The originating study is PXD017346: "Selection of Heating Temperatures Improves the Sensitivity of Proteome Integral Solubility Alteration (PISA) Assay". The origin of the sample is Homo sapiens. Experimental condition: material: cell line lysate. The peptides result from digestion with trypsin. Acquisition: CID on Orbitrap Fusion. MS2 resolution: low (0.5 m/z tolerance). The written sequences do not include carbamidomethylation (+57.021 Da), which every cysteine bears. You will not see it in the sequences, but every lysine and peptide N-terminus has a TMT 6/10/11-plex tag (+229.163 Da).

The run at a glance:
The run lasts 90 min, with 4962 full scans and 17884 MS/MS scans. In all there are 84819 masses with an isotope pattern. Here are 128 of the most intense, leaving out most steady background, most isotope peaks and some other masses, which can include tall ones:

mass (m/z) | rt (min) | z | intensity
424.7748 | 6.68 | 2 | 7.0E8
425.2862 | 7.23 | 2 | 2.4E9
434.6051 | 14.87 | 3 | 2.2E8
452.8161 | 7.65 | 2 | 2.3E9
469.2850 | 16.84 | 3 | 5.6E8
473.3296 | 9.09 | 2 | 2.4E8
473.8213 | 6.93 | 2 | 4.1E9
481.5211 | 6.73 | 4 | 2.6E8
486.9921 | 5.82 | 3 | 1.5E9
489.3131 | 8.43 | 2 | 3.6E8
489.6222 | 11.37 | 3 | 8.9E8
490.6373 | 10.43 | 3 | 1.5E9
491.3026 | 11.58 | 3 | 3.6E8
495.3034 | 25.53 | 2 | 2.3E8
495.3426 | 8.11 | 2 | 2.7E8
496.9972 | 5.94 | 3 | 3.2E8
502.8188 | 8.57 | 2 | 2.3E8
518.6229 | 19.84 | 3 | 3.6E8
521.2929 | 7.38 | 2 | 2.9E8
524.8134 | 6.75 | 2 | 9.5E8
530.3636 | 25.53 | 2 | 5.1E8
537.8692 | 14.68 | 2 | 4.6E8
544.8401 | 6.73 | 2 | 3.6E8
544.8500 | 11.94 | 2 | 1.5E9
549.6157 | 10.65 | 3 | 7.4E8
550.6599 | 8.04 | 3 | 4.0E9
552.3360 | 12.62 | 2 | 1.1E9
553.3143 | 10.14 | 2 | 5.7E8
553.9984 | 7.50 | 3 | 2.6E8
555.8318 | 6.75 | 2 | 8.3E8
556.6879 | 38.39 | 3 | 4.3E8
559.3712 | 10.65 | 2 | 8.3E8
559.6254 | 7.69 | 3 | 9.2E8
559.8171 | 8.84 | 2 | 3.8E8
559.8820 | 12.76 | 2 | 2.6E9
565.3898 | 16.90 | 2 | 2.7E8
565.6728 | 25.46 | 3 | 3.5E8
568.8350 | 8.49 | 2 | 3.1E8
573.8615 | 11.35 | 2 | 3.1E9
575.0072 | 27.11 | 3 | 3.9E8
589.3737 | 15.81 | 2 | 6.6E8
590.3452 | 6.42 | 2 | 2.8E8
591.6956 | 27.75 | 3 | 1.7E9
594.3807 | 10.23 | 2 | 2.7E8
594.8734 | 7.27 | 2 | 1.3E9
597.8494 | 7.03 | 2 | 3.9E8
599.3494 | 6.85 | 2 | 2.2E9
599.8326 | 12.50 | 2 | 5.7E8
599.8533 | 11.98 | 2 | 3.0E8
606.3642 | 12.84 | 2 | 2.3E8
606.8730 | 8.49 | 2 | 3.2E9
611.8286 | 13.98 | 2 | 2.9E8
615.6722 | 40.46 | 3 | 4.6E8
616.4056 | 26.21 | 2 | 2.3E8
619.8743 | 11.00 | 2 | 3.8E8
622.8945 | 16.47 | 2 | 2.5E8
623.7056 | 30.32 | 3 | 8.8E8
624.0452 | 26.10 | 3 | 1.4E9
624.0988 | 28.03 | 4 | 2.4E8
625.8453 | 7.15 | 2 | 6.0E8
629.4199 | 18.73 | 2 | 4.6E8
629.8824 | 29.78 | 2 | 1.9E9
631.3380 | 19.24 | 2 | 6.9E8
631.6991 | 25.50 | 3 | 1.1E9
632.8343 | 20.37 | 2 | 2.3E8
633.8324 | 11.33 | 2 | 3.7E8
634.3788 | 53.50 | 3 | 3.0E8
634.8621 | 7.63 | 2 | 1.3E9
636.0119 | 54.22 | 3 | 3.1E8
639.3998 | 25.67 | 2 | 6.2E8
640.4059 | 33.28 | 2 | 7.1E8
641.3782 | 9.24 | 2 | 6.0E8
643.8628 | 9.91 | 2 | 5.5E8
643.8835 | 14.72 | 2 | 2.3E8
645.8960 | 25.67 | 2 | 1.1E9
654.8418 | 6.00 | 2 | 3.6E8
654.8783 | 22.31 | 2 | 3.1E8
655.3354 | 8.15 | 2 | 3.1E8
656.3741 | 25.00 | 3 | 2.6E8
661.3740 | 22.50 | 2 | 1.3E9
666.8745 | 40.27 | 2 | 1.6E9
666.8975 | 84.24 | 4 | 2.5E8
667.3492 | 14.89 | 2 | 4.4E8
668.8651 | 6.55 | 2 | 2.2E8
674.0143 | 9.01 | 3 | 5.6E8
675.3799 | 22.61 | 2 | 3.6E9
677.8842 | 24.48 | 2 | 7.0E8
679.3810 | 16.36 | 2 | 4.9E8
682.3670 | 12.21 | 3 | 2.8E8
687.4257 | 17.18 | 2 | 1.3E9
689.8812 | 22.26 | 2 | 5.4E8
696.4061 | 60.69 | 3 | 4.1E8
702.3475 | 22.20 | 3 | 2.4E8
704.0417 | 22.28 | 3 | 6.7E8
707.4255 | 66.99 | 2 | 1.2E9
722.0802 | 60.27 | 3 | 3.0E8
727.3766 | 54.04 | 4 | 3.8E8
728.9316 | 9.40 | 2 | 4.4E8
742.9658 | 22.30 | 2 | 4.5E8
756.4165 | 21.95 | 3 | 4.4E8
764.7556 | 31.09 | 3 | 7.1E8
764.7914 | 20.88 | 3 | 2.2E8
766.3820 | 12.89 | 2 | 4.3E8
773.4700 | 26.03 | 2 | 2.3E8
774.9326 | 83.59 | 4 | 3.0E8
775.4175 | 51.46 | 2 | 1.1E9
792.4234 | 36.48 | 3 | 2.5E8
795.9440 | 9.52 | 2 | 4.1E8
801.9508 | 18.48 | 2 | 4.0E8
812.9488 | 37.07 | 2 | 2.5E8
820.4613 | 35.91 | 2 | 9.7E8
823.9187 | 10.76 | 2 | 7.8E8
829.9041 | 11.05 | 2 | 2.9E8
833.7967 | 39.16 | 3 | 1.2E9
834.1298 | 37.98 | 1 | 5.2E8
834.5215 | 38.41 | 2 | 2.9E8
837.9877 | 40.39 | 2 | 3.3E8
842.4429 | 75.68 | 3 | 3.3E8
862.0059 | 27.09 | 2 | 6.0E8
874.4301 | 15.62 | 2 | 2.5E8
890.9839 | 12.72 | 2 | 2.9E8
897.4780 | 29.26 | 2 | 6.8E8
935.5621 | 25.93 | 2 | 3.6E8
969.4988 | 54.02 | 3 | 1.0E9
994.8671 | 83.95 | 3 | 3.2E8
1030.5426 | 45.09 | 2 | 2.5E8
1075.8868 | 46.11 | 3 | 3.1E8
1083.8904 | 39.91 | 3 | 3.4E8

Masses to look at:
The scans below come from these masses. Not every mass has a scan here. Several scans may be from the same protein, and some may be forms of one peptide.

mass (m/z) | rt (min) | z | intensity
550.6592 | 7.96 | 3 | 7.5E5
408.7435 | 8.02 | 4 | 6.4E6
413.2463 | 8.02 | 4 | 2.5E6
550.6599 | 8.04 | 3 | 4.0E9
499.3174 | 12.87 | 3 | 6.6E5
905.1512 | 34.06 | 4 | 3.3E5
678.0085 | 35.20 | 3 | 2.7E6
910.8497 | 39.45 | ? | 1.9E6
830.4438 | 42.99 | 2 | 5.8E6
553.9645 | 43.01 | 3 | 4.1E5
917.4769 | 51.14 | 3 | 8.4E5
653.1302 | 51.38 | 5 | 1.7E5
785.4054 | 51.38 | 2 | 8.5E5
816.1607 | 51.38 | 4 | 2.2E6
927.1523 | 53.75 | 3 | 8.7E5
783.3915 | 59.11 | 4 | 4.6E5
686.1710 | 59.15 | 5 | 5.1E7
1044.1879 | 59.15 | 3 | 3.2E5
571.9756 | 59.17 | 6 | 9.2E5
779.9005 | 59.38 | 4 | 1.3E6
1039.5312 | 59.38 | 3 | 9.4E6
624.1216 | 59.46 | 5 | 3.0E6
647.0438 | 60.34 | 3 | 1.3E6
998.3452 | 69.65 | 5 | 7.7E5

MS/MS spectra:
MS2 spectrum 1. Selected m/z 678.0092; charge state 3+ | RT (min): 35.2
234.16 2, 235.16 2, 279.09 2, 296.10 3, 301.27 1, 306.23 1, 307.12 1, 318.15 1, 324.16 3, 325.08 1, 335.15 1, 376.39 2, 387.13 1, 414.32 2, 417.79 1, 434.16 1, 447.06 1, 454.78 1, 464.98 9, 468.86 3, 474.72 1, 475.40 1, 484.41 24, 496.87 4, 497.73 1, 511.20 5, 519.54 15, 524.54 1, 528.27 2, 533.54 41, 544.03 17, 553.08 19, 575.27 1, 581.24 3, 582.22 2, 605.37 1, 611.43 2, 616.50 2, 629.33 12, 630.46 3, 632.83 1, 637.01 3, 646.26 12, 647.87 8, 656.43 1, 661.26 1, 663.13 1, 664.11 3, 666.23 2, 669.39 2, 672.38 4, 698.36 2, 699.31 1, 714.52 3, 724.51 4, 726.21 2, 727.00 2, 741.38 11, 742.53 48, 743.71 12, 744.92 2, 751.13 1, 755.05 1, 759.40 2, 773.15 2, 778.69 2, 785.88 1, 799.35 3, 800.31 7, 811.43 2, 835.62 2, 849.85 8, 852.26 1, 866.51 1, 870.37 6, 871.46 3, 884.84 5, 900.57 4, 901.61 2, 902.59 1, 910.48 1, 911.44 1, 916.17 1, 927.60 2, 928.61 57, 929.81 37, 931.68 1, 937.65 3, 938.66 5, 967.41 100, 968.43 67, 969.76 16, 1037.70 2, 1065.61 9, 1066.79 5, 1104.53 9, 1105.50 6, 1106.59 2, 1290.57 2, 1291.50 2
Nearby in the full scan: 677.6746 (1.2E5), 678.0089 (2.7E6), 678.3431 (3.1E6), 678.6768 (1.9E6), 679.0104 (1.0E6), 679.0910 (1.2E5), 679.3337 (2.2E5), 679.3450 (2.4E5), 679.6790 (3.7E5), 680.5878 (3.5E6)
Fragment ions:
- y4, 581.24
- y5, 741.38
- y6, 870.37
- y7, 967.41
- y7²⁺, 484.41
- y8, 1104.53
- y8²⁺, 553.08
- b3, 528.27
- b4, 629.33
- b5, 742.53
- b6, 928.61
- b6²⁺, 464.98
- b7, 1065.61
- b7²⁺, 533.54
- y8-H2O²⁺, 544.03
- b4-H2O, 611.43
- b5-H2O, 724.51
- a5, 714.52
- a6, 900.57
- y9²⁺ or b9²⁺, 646.26
- b4+i, 630.46
- b5+i, 743.71
- y6+i, 871.46
- b6+i, 929.81
- y7+i, 968.43
- b7+i, 1066.79
- y8+i, 1105.50
Shortlist:
1. ALNTLWHPECFVCR (confidence 99%)

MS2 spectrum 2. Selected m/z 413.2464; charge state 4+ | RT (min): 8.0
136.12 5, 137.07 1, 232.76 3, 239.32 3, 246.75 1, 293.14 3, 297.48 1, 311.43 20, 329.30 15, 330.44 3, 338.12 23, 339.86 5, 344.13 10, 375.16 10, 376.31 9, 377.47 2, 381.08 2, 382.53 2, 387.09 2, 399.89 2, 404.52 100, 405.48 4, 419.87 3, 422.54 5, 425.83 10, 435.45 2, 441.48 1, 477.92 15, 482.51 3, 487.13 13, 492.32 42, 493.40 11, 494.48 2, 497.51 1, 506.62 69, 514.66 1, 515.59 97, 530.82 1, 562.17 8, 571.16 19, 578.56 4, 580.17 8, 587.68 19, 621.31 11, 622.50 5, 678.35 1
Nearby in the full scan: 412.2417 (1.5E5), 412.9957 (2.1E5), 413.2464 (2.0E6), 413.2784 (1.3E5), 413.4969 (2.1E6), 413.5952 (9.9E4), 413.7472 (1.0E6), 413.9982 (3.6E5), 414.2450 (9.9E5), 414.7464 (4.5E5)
Fragment ions:
- y2²⁺, 239.32
- y5²⁺, 422.54
- y6²⁺, 487.13
- y7²⁺, 515.59
- y8²⁺, 580.17
- b1, 329.30
- b2, 492.32
- b3, 621.31
- b3²⁺, 311.43
- b5²⁺, 404.52
- b6²⁺, 482.51
- b8²⁺, 587.68
- y6-H2O²⁺, 477.92
- y7-H2O²⁺, 506.62
- b8-H2O²⁺, 578.56
- y7³⁺ or y4²⁺, 344.13
- imm Y, 136.12
- b2+i, 493.40
- b3+i, 622.50
Shortlist:
1. VYEGERPLTK (confidence 99%)

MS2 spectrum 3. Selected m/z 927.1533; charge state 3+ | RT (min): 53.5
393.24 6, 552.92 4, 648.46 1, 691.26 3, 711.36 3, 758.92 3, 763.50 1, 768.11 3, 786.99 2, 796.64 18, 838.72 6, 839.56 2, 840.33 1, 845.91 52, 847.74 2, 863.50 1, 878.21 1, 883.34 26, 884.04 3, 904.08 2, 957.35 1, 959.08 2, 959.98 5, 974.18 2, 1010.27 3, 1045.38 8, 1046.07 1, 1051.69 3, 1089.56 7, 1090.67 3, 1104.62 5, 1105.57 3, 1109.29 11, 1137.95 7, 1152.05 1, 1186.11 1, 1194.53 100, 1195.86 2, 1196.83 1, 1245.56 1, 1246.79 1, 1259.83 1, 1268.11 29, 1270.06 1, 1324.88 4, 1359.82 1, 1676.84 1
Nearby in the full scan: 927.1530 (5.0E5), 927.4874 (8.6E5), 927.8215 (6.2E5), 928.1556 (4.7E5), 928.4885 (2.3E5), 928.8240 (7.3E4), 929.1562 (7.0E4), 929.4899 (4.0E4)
Fragment ions:
- y3, 393.24
- y6, 691.26
- y10, 1089.56
- y15²⁺, 838.72
- b9, 1104.62
- b9²⁺, 552.92
- b12²⁺, 711.36
- b13²⁺, 768.11
- b14²⁺, 845.91
- b18²⁺, 1045.38
- b19²⁺, 1109.29
- b20²⁺, 1137.95
- b21²⁺, 1194.53
- b21³⁺, 796.64
- b22²⁺, 1268.11
- b13-H2O²⁺, 758.92
- y10+i, 1090.67
- b9+i, 1105.57
Shortlist:
1. TFIGPGGNMPGYLRPETAQGIFLN (confidence 99%)

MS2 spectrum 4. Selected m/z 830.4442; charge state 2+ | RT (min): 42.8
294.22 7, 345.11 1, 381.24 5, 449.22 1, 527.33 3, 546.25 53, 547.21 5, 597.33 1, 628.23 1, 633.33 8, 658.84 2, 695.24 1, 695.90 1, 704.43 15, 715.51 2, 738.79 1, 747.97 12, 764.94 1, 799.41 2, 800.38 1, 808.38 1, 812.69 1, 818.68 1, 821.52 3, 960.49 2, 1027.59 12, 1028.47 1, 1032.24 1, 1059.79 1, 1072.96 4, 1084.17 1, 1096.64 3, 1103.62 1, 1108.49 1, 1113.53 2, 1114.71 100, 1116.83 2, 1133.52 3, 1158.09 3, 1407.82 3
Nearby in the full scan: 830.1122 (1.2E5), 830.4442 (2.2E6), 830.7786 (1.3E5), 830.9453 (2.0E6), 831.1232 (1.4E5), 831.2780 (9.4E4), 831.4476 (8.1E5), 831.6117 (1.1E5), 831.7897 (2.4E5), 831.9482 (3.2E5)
Fragment ions:
- y4, 449.22
- y5, 546.25
- y6, 633.33
- y11, 1133.52
- b3, 527.33
- b6, 799.41
- b8, 1027.59
- b9, 1114.71
- b12, 1407.82
- b9-H2O, 1096.64
- precursor-H2O²⁺, 821.52
- y5+i, 547.21
- b8+i, 1028.47
Shortlist:
1. SPITGNDLSPPVSF (confidence 99%)

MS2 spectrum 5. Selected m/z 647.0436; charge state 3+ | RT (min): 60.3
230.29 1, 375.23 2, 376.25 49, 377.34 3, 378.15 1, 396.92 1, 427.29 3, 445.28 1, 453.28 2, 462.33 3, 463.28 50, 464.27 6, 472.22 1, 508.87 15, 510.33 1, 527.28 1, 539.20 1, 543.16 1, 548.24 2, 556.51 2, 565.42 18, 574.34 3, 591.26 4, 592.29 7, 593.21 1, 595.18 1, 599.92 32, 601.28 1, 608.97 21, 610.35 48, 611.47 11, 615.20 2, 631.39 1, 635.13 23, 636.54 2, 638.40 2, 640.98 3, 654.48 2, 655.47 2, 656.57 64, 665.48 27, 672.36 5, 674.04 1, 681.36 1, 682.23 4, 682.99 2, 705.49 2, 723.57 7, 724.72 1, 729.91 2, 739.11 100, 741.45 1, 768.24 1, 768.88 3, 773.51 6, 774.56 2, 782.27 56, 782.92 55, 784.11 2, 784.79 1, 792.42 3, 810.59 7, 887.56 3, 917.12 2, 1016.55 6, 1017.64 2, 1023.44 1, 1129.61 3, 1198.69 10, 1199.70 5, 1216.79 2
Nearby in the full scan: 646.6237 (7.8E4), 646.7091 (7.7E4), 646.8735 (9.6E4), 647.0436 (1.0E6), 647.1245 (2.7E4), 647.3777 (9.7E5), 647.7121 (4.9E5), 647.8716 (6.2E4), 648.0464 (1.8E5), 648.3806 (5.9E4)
Fragment ions:
- y1, 376.25
- y2, 463.28
- y3, 610.35
- y4, 723.57
- y5, 810.59
- y6²⁺, 462.33
- b4, 672.36
- b6, 887.56
- b7, 1016.55
- b7²⁺, 508.87
- b8, 1129.61
- b8²⁺, 565.42
- b9, 1216.79
- b9²⁺, 608.97
- b10²⁺, 665.48
- b11²⁺, 739.11
- b12²⁺, 782.27
- y3-H2O, 592.29
- y4-H2O, 705.49
- y5-H2O, 792.42
- b4-H2O, 654.48
- b9-H2O, 1198.69
- b9-H2O²⁺, 599.92
- b10-H2O²⁺, 656.57
- b11-H2O²⁺, 729.91
- y1+i, 377.34
- y2+i, 464.27
- y3-H2O+i, 593.21
- y3+i, 611.47
- y4+i, 724.72
- b7+i, 1017.64
- b9-H2O+i, 1199.70
Shortlist:
1. LESITNELSLFSK (confidence 99%)

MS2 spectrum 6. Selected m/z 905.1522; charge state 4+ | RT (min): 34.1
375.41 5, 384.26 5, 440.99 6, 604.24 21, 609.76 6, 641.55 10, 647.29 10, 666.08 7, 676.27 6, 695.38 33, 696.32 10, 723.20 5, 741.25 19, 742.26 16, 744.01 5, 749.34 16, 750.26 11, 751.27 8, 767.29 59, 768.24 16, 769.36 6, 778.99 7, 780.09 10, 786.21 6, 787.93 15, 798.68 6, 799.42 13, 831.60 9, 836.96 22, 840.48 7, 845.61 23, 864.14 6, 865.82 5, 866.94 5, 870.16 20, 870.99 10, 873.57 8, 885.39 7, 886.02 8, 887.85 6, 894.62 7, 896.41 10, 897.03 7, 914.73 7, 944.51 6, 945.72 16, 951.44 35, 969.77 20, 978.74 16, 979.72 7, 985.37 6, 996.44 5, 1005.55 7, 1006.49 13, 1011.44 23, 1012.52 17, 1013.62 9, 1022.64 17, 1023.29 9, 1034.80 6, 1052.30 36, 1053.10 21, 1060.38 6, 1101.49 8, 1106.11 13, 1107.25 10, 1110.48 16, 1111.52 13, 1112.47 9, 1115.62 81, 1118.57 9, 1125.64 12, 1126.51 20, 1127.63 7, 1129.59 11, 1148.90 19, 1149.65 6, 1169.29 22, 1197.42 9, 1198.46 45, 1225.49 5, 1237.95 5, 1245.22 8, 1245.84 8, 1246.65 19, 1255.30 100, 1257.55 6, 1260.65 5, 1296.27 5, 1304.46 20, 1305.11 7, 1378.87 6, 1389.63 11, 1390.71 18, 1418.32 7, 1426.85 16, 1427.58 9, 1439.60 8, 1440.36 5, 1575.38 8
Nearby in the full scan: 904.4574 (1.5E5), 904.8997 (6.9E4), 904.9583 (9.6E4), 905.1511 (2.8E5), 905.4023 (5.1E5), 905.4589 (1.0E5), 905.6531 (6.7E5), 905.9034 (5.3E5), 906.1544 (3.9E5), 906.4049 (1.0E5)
Fragment ions:
- y4, 604.24
- y5, 741.25
- y6, 840.48
- y8, 1129.59
- y10²⁺, 695.38
- y12²⁺, 787.93
- y13²⁺, 845.61
- y16²⁺, 1052.30
- y17²⁺, 1125.64
- y18²⁺, 1169.29
- y19²⁺, 1197.42
- y21²⁺, 1304.46
- b4, 767.29
- b6, 1011.44
- b7, 1110.48
- b13²⁺, 896.41
- b15²⁺, 1022.64
- b19²⁺, 1245.22
- b22²⁺, 1439.60
- y5-H2O, 723.20
- b4-H2O, 749.34
- y23³⁺ or y7-H2O, 951.44
- y10 or b21²⁺, 1389.63
- b4+i, 768.24
- b6+i, 1012.52
- b7+i, 1111.52
Shortlist:
1. ECFTPFVNGSFFEHDGQPYCEVHYHER (confidence 99%)

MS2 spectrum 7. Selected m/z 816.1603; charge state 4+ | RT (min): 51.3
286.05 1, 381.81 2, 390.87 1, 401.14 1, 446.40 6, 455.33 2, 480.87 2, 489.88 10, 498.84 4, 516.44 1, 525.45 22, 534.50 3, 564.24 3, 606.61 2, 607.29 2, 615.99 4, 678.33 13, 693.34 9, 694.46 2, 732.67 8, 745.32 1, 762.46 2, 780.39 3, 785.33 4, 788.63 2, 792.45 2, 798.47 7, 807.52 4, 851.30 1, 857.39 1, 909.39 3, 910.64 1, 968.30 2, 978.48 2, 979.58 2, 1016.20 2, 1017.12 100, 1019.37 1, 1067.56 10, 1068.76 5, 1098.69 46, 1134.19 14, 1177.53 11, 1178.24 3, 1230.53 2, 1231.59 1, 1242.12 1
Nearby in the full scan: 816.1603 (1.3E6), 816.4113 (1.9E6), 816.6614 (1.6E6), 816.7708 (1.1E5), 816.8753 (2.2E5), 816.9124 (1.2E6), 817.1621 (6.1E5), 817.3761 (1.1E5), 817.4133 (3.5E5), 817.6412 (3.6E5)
Fragment ions:
- y17³⁺, 678.33
- y18³⁺, 732.67
- y20²⁺, 1177.53
- y20³⁺, 785.33
- b4, 564.24
- b5, 693.34
- b6, 780.39
- b7, 909.39
- b8²⁺, 498.84
- b9, 1067.56
- b10, 1230.53
- b6-H2O, 762.46
- b8-H2O, 978.48
- b8-H2O²⁺, 489.88
- b5+i, 694.46
- b8-H2O+i, 979.58
- b10+i, 1231.59
Shortlist:
1. GGGYESESAYPNAELVFLEIHNIHVMR (confidence 90%)

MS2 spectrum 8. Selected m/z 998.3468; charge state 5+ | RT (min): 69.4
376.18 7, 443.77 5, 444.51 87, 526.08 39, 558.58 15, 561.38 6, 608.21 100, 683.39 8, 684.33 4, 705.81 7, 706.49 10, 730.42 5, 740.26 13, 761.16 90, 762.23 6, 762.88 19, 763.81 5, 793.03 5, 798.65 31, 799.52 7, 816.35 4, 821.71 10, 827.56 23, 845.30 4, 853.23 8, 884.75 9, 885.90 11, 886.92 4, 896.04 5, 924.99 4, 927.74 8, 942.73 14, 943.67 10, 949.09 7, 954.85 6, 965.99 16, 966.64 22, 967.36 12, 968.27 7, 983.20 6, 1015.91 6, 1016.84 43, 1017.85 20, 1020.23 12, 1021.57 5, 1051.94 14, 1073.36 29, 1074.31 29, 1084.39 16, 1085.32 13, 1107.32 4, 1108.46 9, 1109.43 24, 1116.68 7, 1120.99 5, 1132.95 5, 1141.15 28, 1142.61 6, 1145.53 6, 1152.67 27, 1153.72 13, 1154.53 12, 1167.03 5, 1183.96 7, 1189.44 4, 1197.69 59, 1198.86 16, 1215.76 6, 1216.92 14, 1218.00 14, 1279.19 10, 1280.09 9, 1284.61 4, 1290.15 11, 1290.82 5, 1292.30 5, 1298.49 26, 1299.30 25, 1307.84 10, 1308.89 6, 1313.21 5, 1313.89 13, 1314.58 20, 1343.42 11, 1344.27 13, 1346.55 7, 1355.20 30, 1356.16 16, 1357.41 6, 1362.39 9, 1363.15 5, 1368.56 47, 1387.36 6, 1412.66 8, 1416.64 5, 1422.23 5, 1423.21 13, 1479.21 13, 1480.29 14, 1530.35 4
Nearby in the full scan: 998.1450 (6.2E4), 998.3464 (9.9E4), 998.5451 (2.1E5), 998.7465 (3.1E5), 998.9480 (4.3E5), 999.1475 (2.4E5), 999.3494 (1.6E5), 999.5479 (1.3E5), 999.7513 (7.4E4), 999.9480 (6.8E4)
Fragment ions:
- y1, 376.18
- y4²⁺, 444.51
- y5²⁺, 526.08
- y6²⁺, 561.38
- y10²⁺, 821.71
- y12²⁺, 965.99
- y13²⁺, 1016.84
- y14²⁺, 1073.36
- y17²⁺, 1216.92
- y18²⁺, 1298.49
- b3, 798.65
- b6²⁺, 558.58
- b7²⁺, 608.21
- b15²⁺, 1020.23
- b16²⁺, 1084.39
- b19²⁺, 1279.19
- b20²⁺, 1343.42
- b22²⁺, 1422.23
- b2-H2O or y8²⁺, 683.39
- b18²⁺ or b7-NH3, 1197.69
- b3+i, 799.52
Shortlist:
1. KNPFGLVPVLENSQGQLIYESAITCEYLDEAYPGKK (confidence 99%)

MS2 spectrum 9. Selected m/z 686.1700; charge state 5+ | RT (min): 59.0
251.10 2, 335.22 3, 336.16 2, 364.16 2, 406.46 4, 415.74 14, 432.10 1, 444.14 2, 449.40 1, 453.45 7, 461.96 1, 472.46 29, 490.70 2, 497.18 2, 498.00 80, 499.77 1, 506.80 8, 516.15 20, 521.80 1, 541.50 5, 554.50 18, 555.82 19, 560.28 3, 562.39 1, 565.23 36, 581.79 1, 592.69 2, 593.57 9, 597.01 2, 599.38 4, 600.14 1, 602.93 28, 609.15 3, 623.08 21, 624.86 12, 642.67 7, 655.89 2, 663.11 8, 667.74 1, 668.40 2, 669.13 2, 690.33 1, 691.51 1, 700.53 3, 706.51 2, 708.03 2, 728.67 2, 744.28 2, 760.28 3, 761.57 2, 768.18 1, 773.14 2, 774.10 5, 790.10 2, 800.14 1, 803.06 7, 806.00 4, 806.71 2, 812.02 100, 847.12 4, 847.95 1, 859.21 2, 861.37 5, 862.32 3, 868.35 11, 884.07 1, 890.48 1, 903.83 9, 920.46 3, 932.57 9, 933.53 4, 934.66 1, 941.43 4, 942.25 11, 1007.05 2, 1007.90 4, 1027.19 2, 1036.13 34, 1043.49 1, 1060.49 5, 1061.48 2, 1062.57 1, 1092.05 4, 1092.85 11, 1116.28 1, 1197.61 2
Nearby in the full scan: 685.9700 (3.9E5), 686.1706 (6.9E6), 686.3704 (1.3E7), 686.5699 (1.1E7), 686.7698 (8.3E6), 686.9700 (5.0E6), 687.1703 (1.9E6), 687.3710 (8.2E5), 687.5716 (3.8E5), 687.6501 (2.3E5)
Fragment ions:
- y4, 560.28
- y6, 760.28
- y7, 861.37
- y8, 932.57
- y9, 1060.49
- y10, 1197.61
- y10²⁺, 599.38
- y15²⁺, 868.35
- y16²⁺, 941.43
- y19²⁺, 1092.05
- b4²⁺, 335.22
- b7²⁺, 498.00
- b8²⁺, 554.50
- b9²⁺, 623.08
- b11²⁺, 708.03
- b13²⁺, 847.12
- b13³⁺, 565.23
- b14²⁺, 903.83
- b14³⁺, 602.93
- y7+i, 862.32
- y8+i, 933.53
- y9+i, 1061.48
Shortlist:
1. GRPEPLDLHLGMFLPTLLHQATAEQQER (confidence 99%)

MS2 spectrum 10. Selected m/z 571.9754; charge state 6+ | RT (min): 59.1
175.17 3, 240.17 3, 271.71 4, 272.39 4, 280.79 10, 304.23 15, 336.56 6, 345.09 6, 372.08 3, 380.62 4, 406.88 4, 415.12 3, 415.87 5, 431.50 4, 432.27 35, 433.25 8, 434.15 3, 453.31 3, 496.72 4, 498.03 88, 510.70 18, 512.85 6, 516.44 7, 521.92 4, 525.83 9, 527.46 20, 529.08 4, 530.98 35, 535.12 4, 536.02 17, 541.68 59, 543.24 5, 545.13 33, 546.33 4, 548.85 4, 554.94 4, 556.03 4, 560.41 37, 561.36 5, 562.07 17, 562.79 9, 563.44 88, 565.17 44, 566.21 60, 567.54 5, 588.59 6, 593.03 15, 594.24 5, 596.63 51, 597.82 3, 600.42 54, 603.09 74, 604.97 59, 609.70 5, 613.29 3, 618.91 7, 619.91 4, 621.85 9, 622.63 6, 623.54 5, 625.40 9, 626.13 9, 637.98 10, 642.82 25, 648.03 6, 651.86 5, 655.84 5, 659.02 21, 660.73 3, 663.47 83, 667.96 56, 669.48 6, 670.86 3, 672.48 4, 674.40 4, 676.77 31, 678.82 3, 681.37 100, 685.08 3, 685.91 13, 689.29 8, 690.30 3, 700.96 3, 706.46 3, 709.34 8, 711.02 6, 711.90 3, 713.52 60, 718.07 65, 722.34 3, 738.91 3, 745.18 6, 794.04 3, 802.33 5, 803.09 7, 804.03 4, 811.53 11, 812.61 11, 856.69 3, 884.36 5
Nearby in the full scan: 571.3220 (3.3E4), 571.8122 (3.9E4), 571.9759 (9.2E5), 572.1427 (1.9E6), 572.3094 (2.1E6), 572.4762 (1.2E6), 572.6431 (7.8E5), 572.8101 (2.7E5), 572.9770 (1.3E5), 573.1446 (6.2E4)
Fragment ions:
- y1, 175.17
- y2, 304.23
- y3, 432.27
- y4, 560.41
- y4²⁺, 280.79
- y5, 689.29
- y9²⁺, 530.98
- y14²⁺, 811.53
- y14³⁺, 541.68
- b4, 669.48
- b7²⁺, 498.03
- y3+i, 433.25
- y4+i, 561.36
- y5+i, 690.30
Shortlist:
1. GRPEPLDLHLGMFLPTLLHQATAEQQER (confidence 90%)

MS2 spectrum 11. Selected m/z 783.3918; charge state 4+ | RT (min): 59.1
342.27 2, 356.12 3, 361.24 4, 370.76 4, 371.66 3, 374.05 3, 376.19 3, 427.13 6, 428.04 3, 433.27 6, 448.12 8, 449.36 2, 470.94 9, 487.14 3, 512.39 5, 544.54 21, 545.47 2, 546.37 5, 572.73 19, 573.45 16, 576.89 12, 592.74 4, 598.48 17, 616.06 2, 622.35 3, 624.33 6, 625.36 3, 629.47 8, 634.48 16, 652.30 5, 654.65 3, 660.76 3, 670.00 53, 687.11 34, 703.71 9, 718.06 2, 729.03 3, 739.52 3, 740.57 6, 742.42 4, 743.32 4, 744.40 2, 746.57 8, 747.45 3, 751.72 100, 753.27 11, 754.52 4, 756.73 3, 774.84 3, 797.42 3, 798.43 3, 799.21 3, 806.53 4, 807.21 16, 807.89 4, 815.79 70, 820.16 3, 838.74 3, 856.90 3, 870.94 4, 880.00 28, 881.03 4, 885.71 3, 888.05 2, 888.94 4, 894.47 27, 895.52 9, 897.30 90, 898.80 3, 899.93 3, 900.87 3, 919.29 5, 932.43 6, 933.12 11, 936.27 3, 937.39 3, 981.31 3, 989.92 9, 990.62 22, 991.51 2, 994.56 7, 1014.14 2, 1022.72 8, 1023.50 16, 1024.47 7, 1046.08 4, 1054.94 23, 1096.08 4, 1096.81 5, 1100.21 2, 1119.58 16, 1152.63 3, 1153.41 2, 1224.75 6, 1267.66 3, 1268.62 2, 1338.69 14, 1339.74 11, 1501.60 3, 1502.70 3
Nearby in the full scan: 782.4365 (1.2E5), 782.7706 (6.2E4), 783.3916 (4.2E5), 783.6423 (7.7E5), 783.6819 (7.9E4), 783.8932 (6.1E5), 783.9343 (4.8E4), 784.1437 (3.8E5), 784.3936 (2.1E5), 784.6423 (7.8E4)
Fragment ions:
- y1, 376.19
- y2, 433.27
- y3, 546.37
- y5, 740.57
- y7²⁺, 470.94
- y8²⁺, 544.54
- y9²⁺, 572.73
- y10²⁺, 629.47
- y11²⁺, 687.11
- y12²⁺, 751.72
- y14²⁺, 897.30
- y14³⁺, 598.48
- y16²⁺, 989.92
- y17²⁺, 1054.94
- y17³⁺, 703.71
- b1, 361.24
- b2, 448.12
- b4, 652.30
- b6, 894.47
- b7, 1023.50
- b8, 1152.63
- b8²⁺, 576.89
- b9, 1267.66
- b10, 1338.69
- b10²⁺, 670.00
- b11, 1501.60
- b13²⁺, 880.00
- b9²⁺ or b4-H2O, 634.48
- y13²⁺ or b12²⁺, 815.79
- b6+i, 895.52
- b7+i, 1024.47
- b10+i, 1339.74
Shortlist:
1. MSFGEIEEDAYQEDLGFSLGHLGK (confidence 99%)

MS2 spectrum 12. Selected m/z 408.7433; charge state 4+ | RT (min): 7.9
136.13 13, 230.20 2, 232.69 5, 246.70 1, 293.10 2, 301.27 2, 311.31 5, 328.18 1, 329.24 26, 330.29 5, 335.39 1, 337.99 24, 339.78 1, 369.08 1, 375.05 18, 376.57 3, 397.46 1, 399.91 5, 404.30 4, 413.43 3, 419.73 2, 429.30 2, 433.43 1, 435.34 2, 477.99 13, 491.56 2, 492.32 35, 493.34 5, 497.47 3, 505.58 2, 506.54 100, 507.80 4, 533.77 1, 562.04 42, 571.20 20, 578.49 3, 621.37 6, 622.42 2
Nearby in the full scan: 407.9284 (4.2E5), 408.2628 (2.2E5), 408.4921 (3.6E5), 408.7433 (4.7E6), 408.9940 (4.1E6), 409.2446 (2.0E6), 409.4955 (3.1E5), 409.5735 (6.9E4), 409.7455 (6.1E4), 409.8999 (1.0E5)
Compared with scan 2, this peptide measures about 18.01 Da lighter. Recurring here: scan 2's b1, b2 and b3. Moved by the same mass, divided by the ion's charge: that scan's y5²⁺ to 413.43, y6²⁺ to 477.99, y7²⁺ to 506.54, y8²⁺ to 571.20.
Fragment ions:
- y5²⁺, 413.43
- y6²⁺, 477.99
- y7²⁺, 506.54
- y7³⁺, 337.99
- y8²⁺, 571.20
- b1, 329.24
- b2, 492.32
- b3, 621.37
- y7-H2O²⁺, 497.47
- y8-H2O²⁺, 562.04
- y8-H2O³⁺, 375.05
- b8-H2O²⁺, 578.49
- imm Y, 136.13
- b2+i, 493.34
- b3+i, 622.42
Shortlist:
1. VYEGERPLT(-18.01)K (confidence 85%)

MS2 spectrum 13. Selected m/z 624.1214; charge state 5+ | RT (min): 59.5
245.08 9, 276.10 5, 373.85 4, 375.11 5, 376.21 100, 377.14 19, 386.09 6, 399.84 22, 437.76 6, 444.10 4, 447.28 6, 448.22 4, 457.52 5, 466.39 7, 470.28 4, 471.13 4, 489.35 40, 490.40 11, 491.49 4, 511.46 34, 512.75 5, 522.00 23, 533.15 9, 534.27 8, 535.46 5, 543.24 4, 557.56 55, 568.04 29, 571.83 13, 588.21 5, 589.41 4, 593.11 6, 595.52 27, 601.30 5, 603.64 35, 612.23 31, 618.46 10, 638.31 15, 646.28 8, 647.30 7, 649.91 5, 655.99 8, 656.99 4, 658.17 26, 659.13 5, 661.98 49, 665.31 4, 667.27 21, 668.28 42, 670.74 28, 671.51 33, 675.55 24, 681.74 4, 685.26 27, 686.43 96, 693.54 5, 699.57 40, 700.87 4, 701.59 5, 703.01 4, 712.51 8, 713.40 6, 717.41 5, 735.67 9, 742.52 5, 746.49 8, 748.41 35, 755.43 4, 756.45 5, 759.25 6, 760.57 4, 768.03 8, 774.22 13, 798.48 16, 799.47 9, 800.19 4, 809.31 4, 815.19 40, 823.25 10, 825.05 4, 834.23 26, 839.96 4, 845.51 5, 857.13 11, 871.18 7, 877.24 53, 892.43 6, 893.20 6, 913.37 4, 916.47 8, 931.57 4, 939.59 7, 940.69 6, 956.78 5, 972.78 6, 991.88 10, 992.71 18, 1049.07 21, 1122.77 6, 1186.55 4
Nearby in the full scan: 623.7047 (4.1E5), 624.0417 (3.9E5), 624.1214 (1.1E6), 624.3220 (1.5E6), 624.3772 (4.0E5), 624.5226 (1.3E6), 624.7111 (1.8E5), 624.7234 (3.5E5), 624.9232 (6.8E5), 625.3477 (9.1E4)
Fragment ions:
- y1, 376.21
- y2, 489.35
- y2²⁺, 245.08
- y3, 618.46
- y4, 675.55
- y5, 746.49
- y7²⁺, 511.46
- y8²⁺, 568.04
- y9²⁺, 603.64
- y12²⁺, 760.57
- b5, 685.26
- b6, 798.48
- b6²⁺, 399.84
- b7, 913.37
- b12²⁺, 735.67
- b14²⁺, 857.13
- b17²⁺, 991.88
- b5-H2O or y10²⁺, 667.27
- y1+i, 377.14
- y2+i, 490.40
Shortlist:
1. DPDAGIDEAQVEQDAQALFQAGELK (confidence 99%)

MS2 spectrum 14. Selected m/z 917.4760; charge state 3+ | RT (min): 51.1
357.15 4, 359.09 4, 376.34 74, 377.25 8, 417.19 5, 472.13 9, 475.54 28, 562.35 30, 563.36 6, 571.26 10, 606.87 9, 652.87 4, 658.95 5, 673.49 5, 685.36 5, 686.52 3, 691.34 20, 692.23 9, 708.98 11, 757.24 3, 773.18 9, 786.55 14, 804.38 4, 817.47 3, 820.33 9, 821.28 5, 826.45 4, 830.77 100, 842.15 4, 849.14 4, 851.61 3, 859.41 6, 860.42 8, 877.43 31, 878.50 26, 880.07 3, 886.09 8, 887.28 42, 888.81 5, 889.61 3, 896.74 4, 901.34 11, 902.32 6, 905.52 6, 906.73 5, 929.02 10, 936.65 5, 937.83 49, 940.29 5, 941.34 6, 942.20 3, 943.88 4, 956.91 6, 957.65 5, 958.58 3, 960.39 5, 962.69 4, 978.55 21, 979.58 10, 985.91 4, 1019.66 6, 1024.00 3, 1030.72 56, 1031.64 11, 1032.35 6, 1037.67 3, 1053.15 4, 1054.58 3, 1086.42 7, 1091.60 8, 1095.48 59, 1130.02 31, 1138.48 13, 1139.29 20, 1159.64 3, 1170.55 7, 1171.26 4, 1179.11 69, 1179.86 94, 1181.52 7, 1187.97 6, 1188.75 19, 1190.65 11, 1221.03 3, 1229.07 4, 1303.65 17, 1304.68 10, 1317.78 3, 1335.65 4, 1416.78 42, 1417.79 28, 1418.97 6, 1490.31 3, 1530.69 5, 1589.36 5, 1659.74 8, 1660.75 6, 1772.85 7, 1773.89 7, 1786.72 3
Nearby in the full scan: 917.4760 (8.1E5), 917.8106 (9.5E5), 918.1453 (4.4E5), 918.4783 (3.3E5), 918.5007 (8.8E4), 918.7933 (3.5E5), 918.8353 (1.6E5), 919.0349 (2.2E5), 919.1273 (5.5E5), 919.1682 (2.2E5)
Fragment ions:
- y1, 376.34
- y2, 475.54
- y3, 562.35
- y4, 691.34
- y5, 820.33
- y6, 877.43
- y7, 978.55
- y8, 1091.60
- b2, 472.13
- b3, 571.26
- b4, 685.36
- b6, 901.34
- b8, 1190.65
- b9, 1303.65
- b10, 1416.78
- b10²⁺, 708.98
- b11, 1530.69
- b12, 1659.74
- b12²⁺, 830.77
- b13, 1772.85
- b13²⁺, 887.28
- b14²⁺, 937.83
- b17²⁺, 1095.48
- b18²⁺, 1138.48
- y4-H2O, 673.49
- y6-H2O, 859.41
- y6-NH3, 860.42
- b19-H2O²⁺, 1179.11
- b16²⁺ or b7, 1030.72
- y1+i, 377.25
- y3+i, 563.36
- y4+i, 692.23
- y5+i, 821.28
- b6+i, 902.32
- y7+i, 979.58
- b9+i, 1304.68
- b10+i, 1417.79
- b12+i, 1660.75
- b13+i, 1773.89
Shortlist:
1. EIVNSEECIINEITGEESVK (confidence 99%)

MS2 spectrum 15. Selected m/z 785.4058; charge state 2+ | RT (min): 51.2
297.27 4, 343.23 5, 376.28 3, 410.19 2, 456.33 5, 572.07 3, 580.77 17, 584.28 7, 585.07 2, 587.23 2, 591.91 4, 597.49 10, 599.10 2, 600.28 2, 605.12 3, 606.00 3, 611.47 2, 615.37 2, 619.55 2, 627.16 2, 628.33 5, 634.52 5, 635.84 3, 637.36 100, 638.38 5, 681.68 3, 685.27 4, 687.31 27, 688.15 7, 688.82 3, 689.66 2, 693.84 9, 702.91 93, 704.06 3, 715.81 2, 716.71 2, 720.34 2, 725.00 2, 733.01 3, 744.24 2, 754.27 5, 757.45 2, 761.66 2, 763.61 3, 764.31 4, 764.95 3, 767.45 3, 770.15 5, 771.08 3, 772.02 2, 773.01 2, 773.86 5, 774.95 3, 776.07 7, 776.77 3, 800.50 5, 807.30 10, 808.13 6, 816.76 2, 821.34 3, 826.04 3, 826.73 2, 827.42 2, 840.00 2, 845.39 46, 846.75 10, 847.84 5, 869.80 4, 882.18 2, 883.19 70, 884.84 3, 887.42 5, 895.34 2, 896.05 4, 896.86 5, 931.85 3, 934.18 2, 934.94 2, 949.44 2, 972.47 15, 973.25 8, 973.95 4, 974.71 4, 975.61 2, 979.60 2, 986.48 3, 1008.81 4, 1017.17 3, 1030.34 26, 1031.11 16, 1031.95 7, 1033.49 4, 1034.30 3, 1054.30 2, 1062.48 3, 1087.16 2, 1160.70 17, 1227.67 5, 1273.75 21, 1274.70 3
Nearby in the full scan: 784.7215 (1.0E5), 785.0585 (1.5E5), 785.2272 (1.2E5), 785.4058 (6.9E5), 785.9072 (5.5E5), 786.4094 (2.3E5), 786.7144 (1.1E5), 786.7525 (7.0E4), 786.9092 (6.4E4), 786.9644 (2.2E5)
Fragment ions:
- y2, 297.27
- y3, 410.19
- y9, 986.48
- y12, 1227.67
- b1, 343.23
- b2, 456.33
- b4, 584.28
- b6, 800.50
- b7, 887.42
- b10, 1160.70
- b11, 1273.75
- b11+i, 1274.70
Shortlist:
1. IIGATDSSGELMF (confidence 90%)

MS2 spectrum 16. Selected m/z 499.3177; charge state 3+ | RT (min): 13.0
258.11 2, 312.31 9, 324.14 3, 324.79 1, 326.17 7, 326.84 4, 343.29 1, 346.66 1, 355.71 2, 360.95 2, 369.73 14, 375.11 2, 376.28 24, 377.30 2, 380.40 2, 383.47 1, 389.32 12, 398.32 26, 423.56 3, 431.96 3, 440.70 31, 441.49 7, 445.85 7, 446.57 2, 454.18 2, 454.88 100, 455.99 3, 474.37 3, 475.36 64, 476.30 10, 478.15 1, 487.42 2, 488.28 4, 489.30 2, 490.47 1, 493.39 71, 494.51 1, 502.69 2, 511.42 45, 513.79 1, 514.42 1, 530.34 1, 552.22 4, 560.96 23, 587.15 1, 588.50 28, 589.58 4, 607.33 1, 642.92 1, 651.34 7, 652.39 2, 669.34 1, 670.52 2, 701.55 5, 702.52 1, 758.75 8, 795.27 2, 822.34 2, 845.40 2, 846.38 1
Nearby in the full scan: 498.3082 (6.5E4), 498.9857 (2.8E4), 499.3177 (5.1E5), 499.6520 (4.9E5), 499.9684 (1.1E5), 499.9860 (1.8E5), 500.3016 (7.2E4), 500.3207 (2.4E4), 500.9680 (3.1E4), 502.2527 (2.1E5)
Fragment ions:
- y1, 376.28
- y2, 475.36
- y3, 588.50
- y4, 701.55
- y6²⁺, 423.56
- b4, 651.34
- b4²⁺, 326.17
- b5²⁺, 369.73
- b6²⁺, 398.32
- b7²⁺, 454.88
- b8²⁺, 511.42
- b9²⁺, 560.96
- b6-H2O²⁺, 389.32
- b7-H2O²⁺, 445.85
- precursor-H2O³⁺, 493.39
- y1+i, 377.30
- y2+i, 476.30
- y3+i, 589.58
- b4+i, 652.39
- y4+i, 702.52
Shortlist:
1. LNGHSGLIVK (confidence 99%)

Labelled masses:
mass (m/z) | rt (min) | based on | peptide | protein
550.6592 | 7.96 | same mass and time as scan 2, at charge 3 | VYEGERPLTK | HSPA5
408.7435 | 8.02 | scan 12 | VYEGERPLT(-18.01)K | HSPA5
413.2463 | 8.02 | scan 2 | VYEGERPLTK | HSPA5
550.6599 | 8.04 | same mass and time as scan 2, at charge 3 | VYEGERPLTK | HSPA5
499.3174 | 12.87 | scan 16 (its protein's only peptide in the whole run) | LNGHSGLIVK | FRMD6 (rests on one peptide)
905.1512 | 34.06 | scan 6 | ECFTPFVNGSFFEHDGQPYCEVHYHER | PXN
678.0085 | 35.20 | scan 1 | ALNTLWHPECFVCR | PXN
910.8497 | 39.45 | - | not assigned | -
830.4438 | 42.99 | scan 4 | SPITGNDLSPPVSF | GARS1
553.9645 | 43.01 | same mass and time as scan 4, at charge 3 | SPITGNDLSPPVSF | GARS1
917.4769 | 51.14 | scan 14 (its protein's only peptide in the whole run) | EIVNSEECIINEITGEESVK | SLU7 (rests on one peptide)
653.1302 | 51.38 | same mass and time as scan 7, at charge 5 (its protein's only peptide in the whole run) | GGGYESESAYPNAELVFLEIHNIHVMR | MTMR1 (rests on one peptide)
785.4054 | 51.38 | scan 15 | IIGATDSSGELMF | CBX3 (or a close relative)
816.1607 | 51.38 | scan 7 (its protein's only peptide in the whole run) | GGGYESESAYPNAELVFLEIHNIHVMR | MTMR1 (rests on one peptide)
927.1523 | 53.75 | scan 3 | TFIGPGGNMPGYLRPETAQGIFLN | GARS1
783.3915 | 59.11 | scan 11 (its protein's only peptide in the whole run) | MSFGEIEEDAYQEDLGFSLGHLGK | PRPF31 (rests on one peptide)
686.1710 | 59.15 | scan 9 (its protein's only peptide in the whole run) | GRPEPLDLHLGMFLPTLLHQATAEQQER | ACOX1 (or a close relative) (rests on one peptide)
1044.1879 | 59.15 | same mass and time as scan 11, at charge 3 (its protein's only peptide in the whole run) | MSFGEIEEDAYQEDLGFSLGHLGK | PRPF31 (rests on one peptide)
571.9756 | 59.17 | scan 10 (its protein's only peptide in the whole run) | GRPEPLDLHLGMFLPTLLHQATAEQQER | ACOX1 (or a close relative) (rests on one peptide)
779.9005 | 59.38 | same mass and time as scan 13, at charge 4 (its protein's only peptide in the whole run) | DPDAGIDEAQVEQDAQALFQAGELK | ANXA5 (rests on one peptide)
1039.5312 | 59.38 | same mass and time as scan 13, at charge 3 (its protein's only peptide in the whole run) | DPDAGIDEAQVEQDAQALFQAGELK | ANXA5 (rests on one peptide)
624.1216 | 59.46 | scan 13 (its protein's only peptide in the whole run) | DPDAGIDEAQVEQDAQALFQAGELK | ANXA5 (rests on one peptide)
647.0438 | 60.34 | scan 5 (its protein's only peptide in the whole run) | LESITNELSLFSK | EDC3 (rests on one peptide)
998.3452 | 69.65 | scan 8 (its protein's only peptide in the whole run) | KNPFGLVPVLENSQGQLIYESAITCEYLDEAYPGKK | GSTO1 (rests on one peptide)

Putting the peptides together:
- Scans 1 and 6: 2 peptides of Paxillin (PXN, P49023). These scans cover residues 490-530 of its 591 residues.
- Scans 3 and 4: 2 peptides of Glycine--tRNA ligase (GARS1, P41250). These scans cover residues 265-278 and 284-307 of its 739 residues.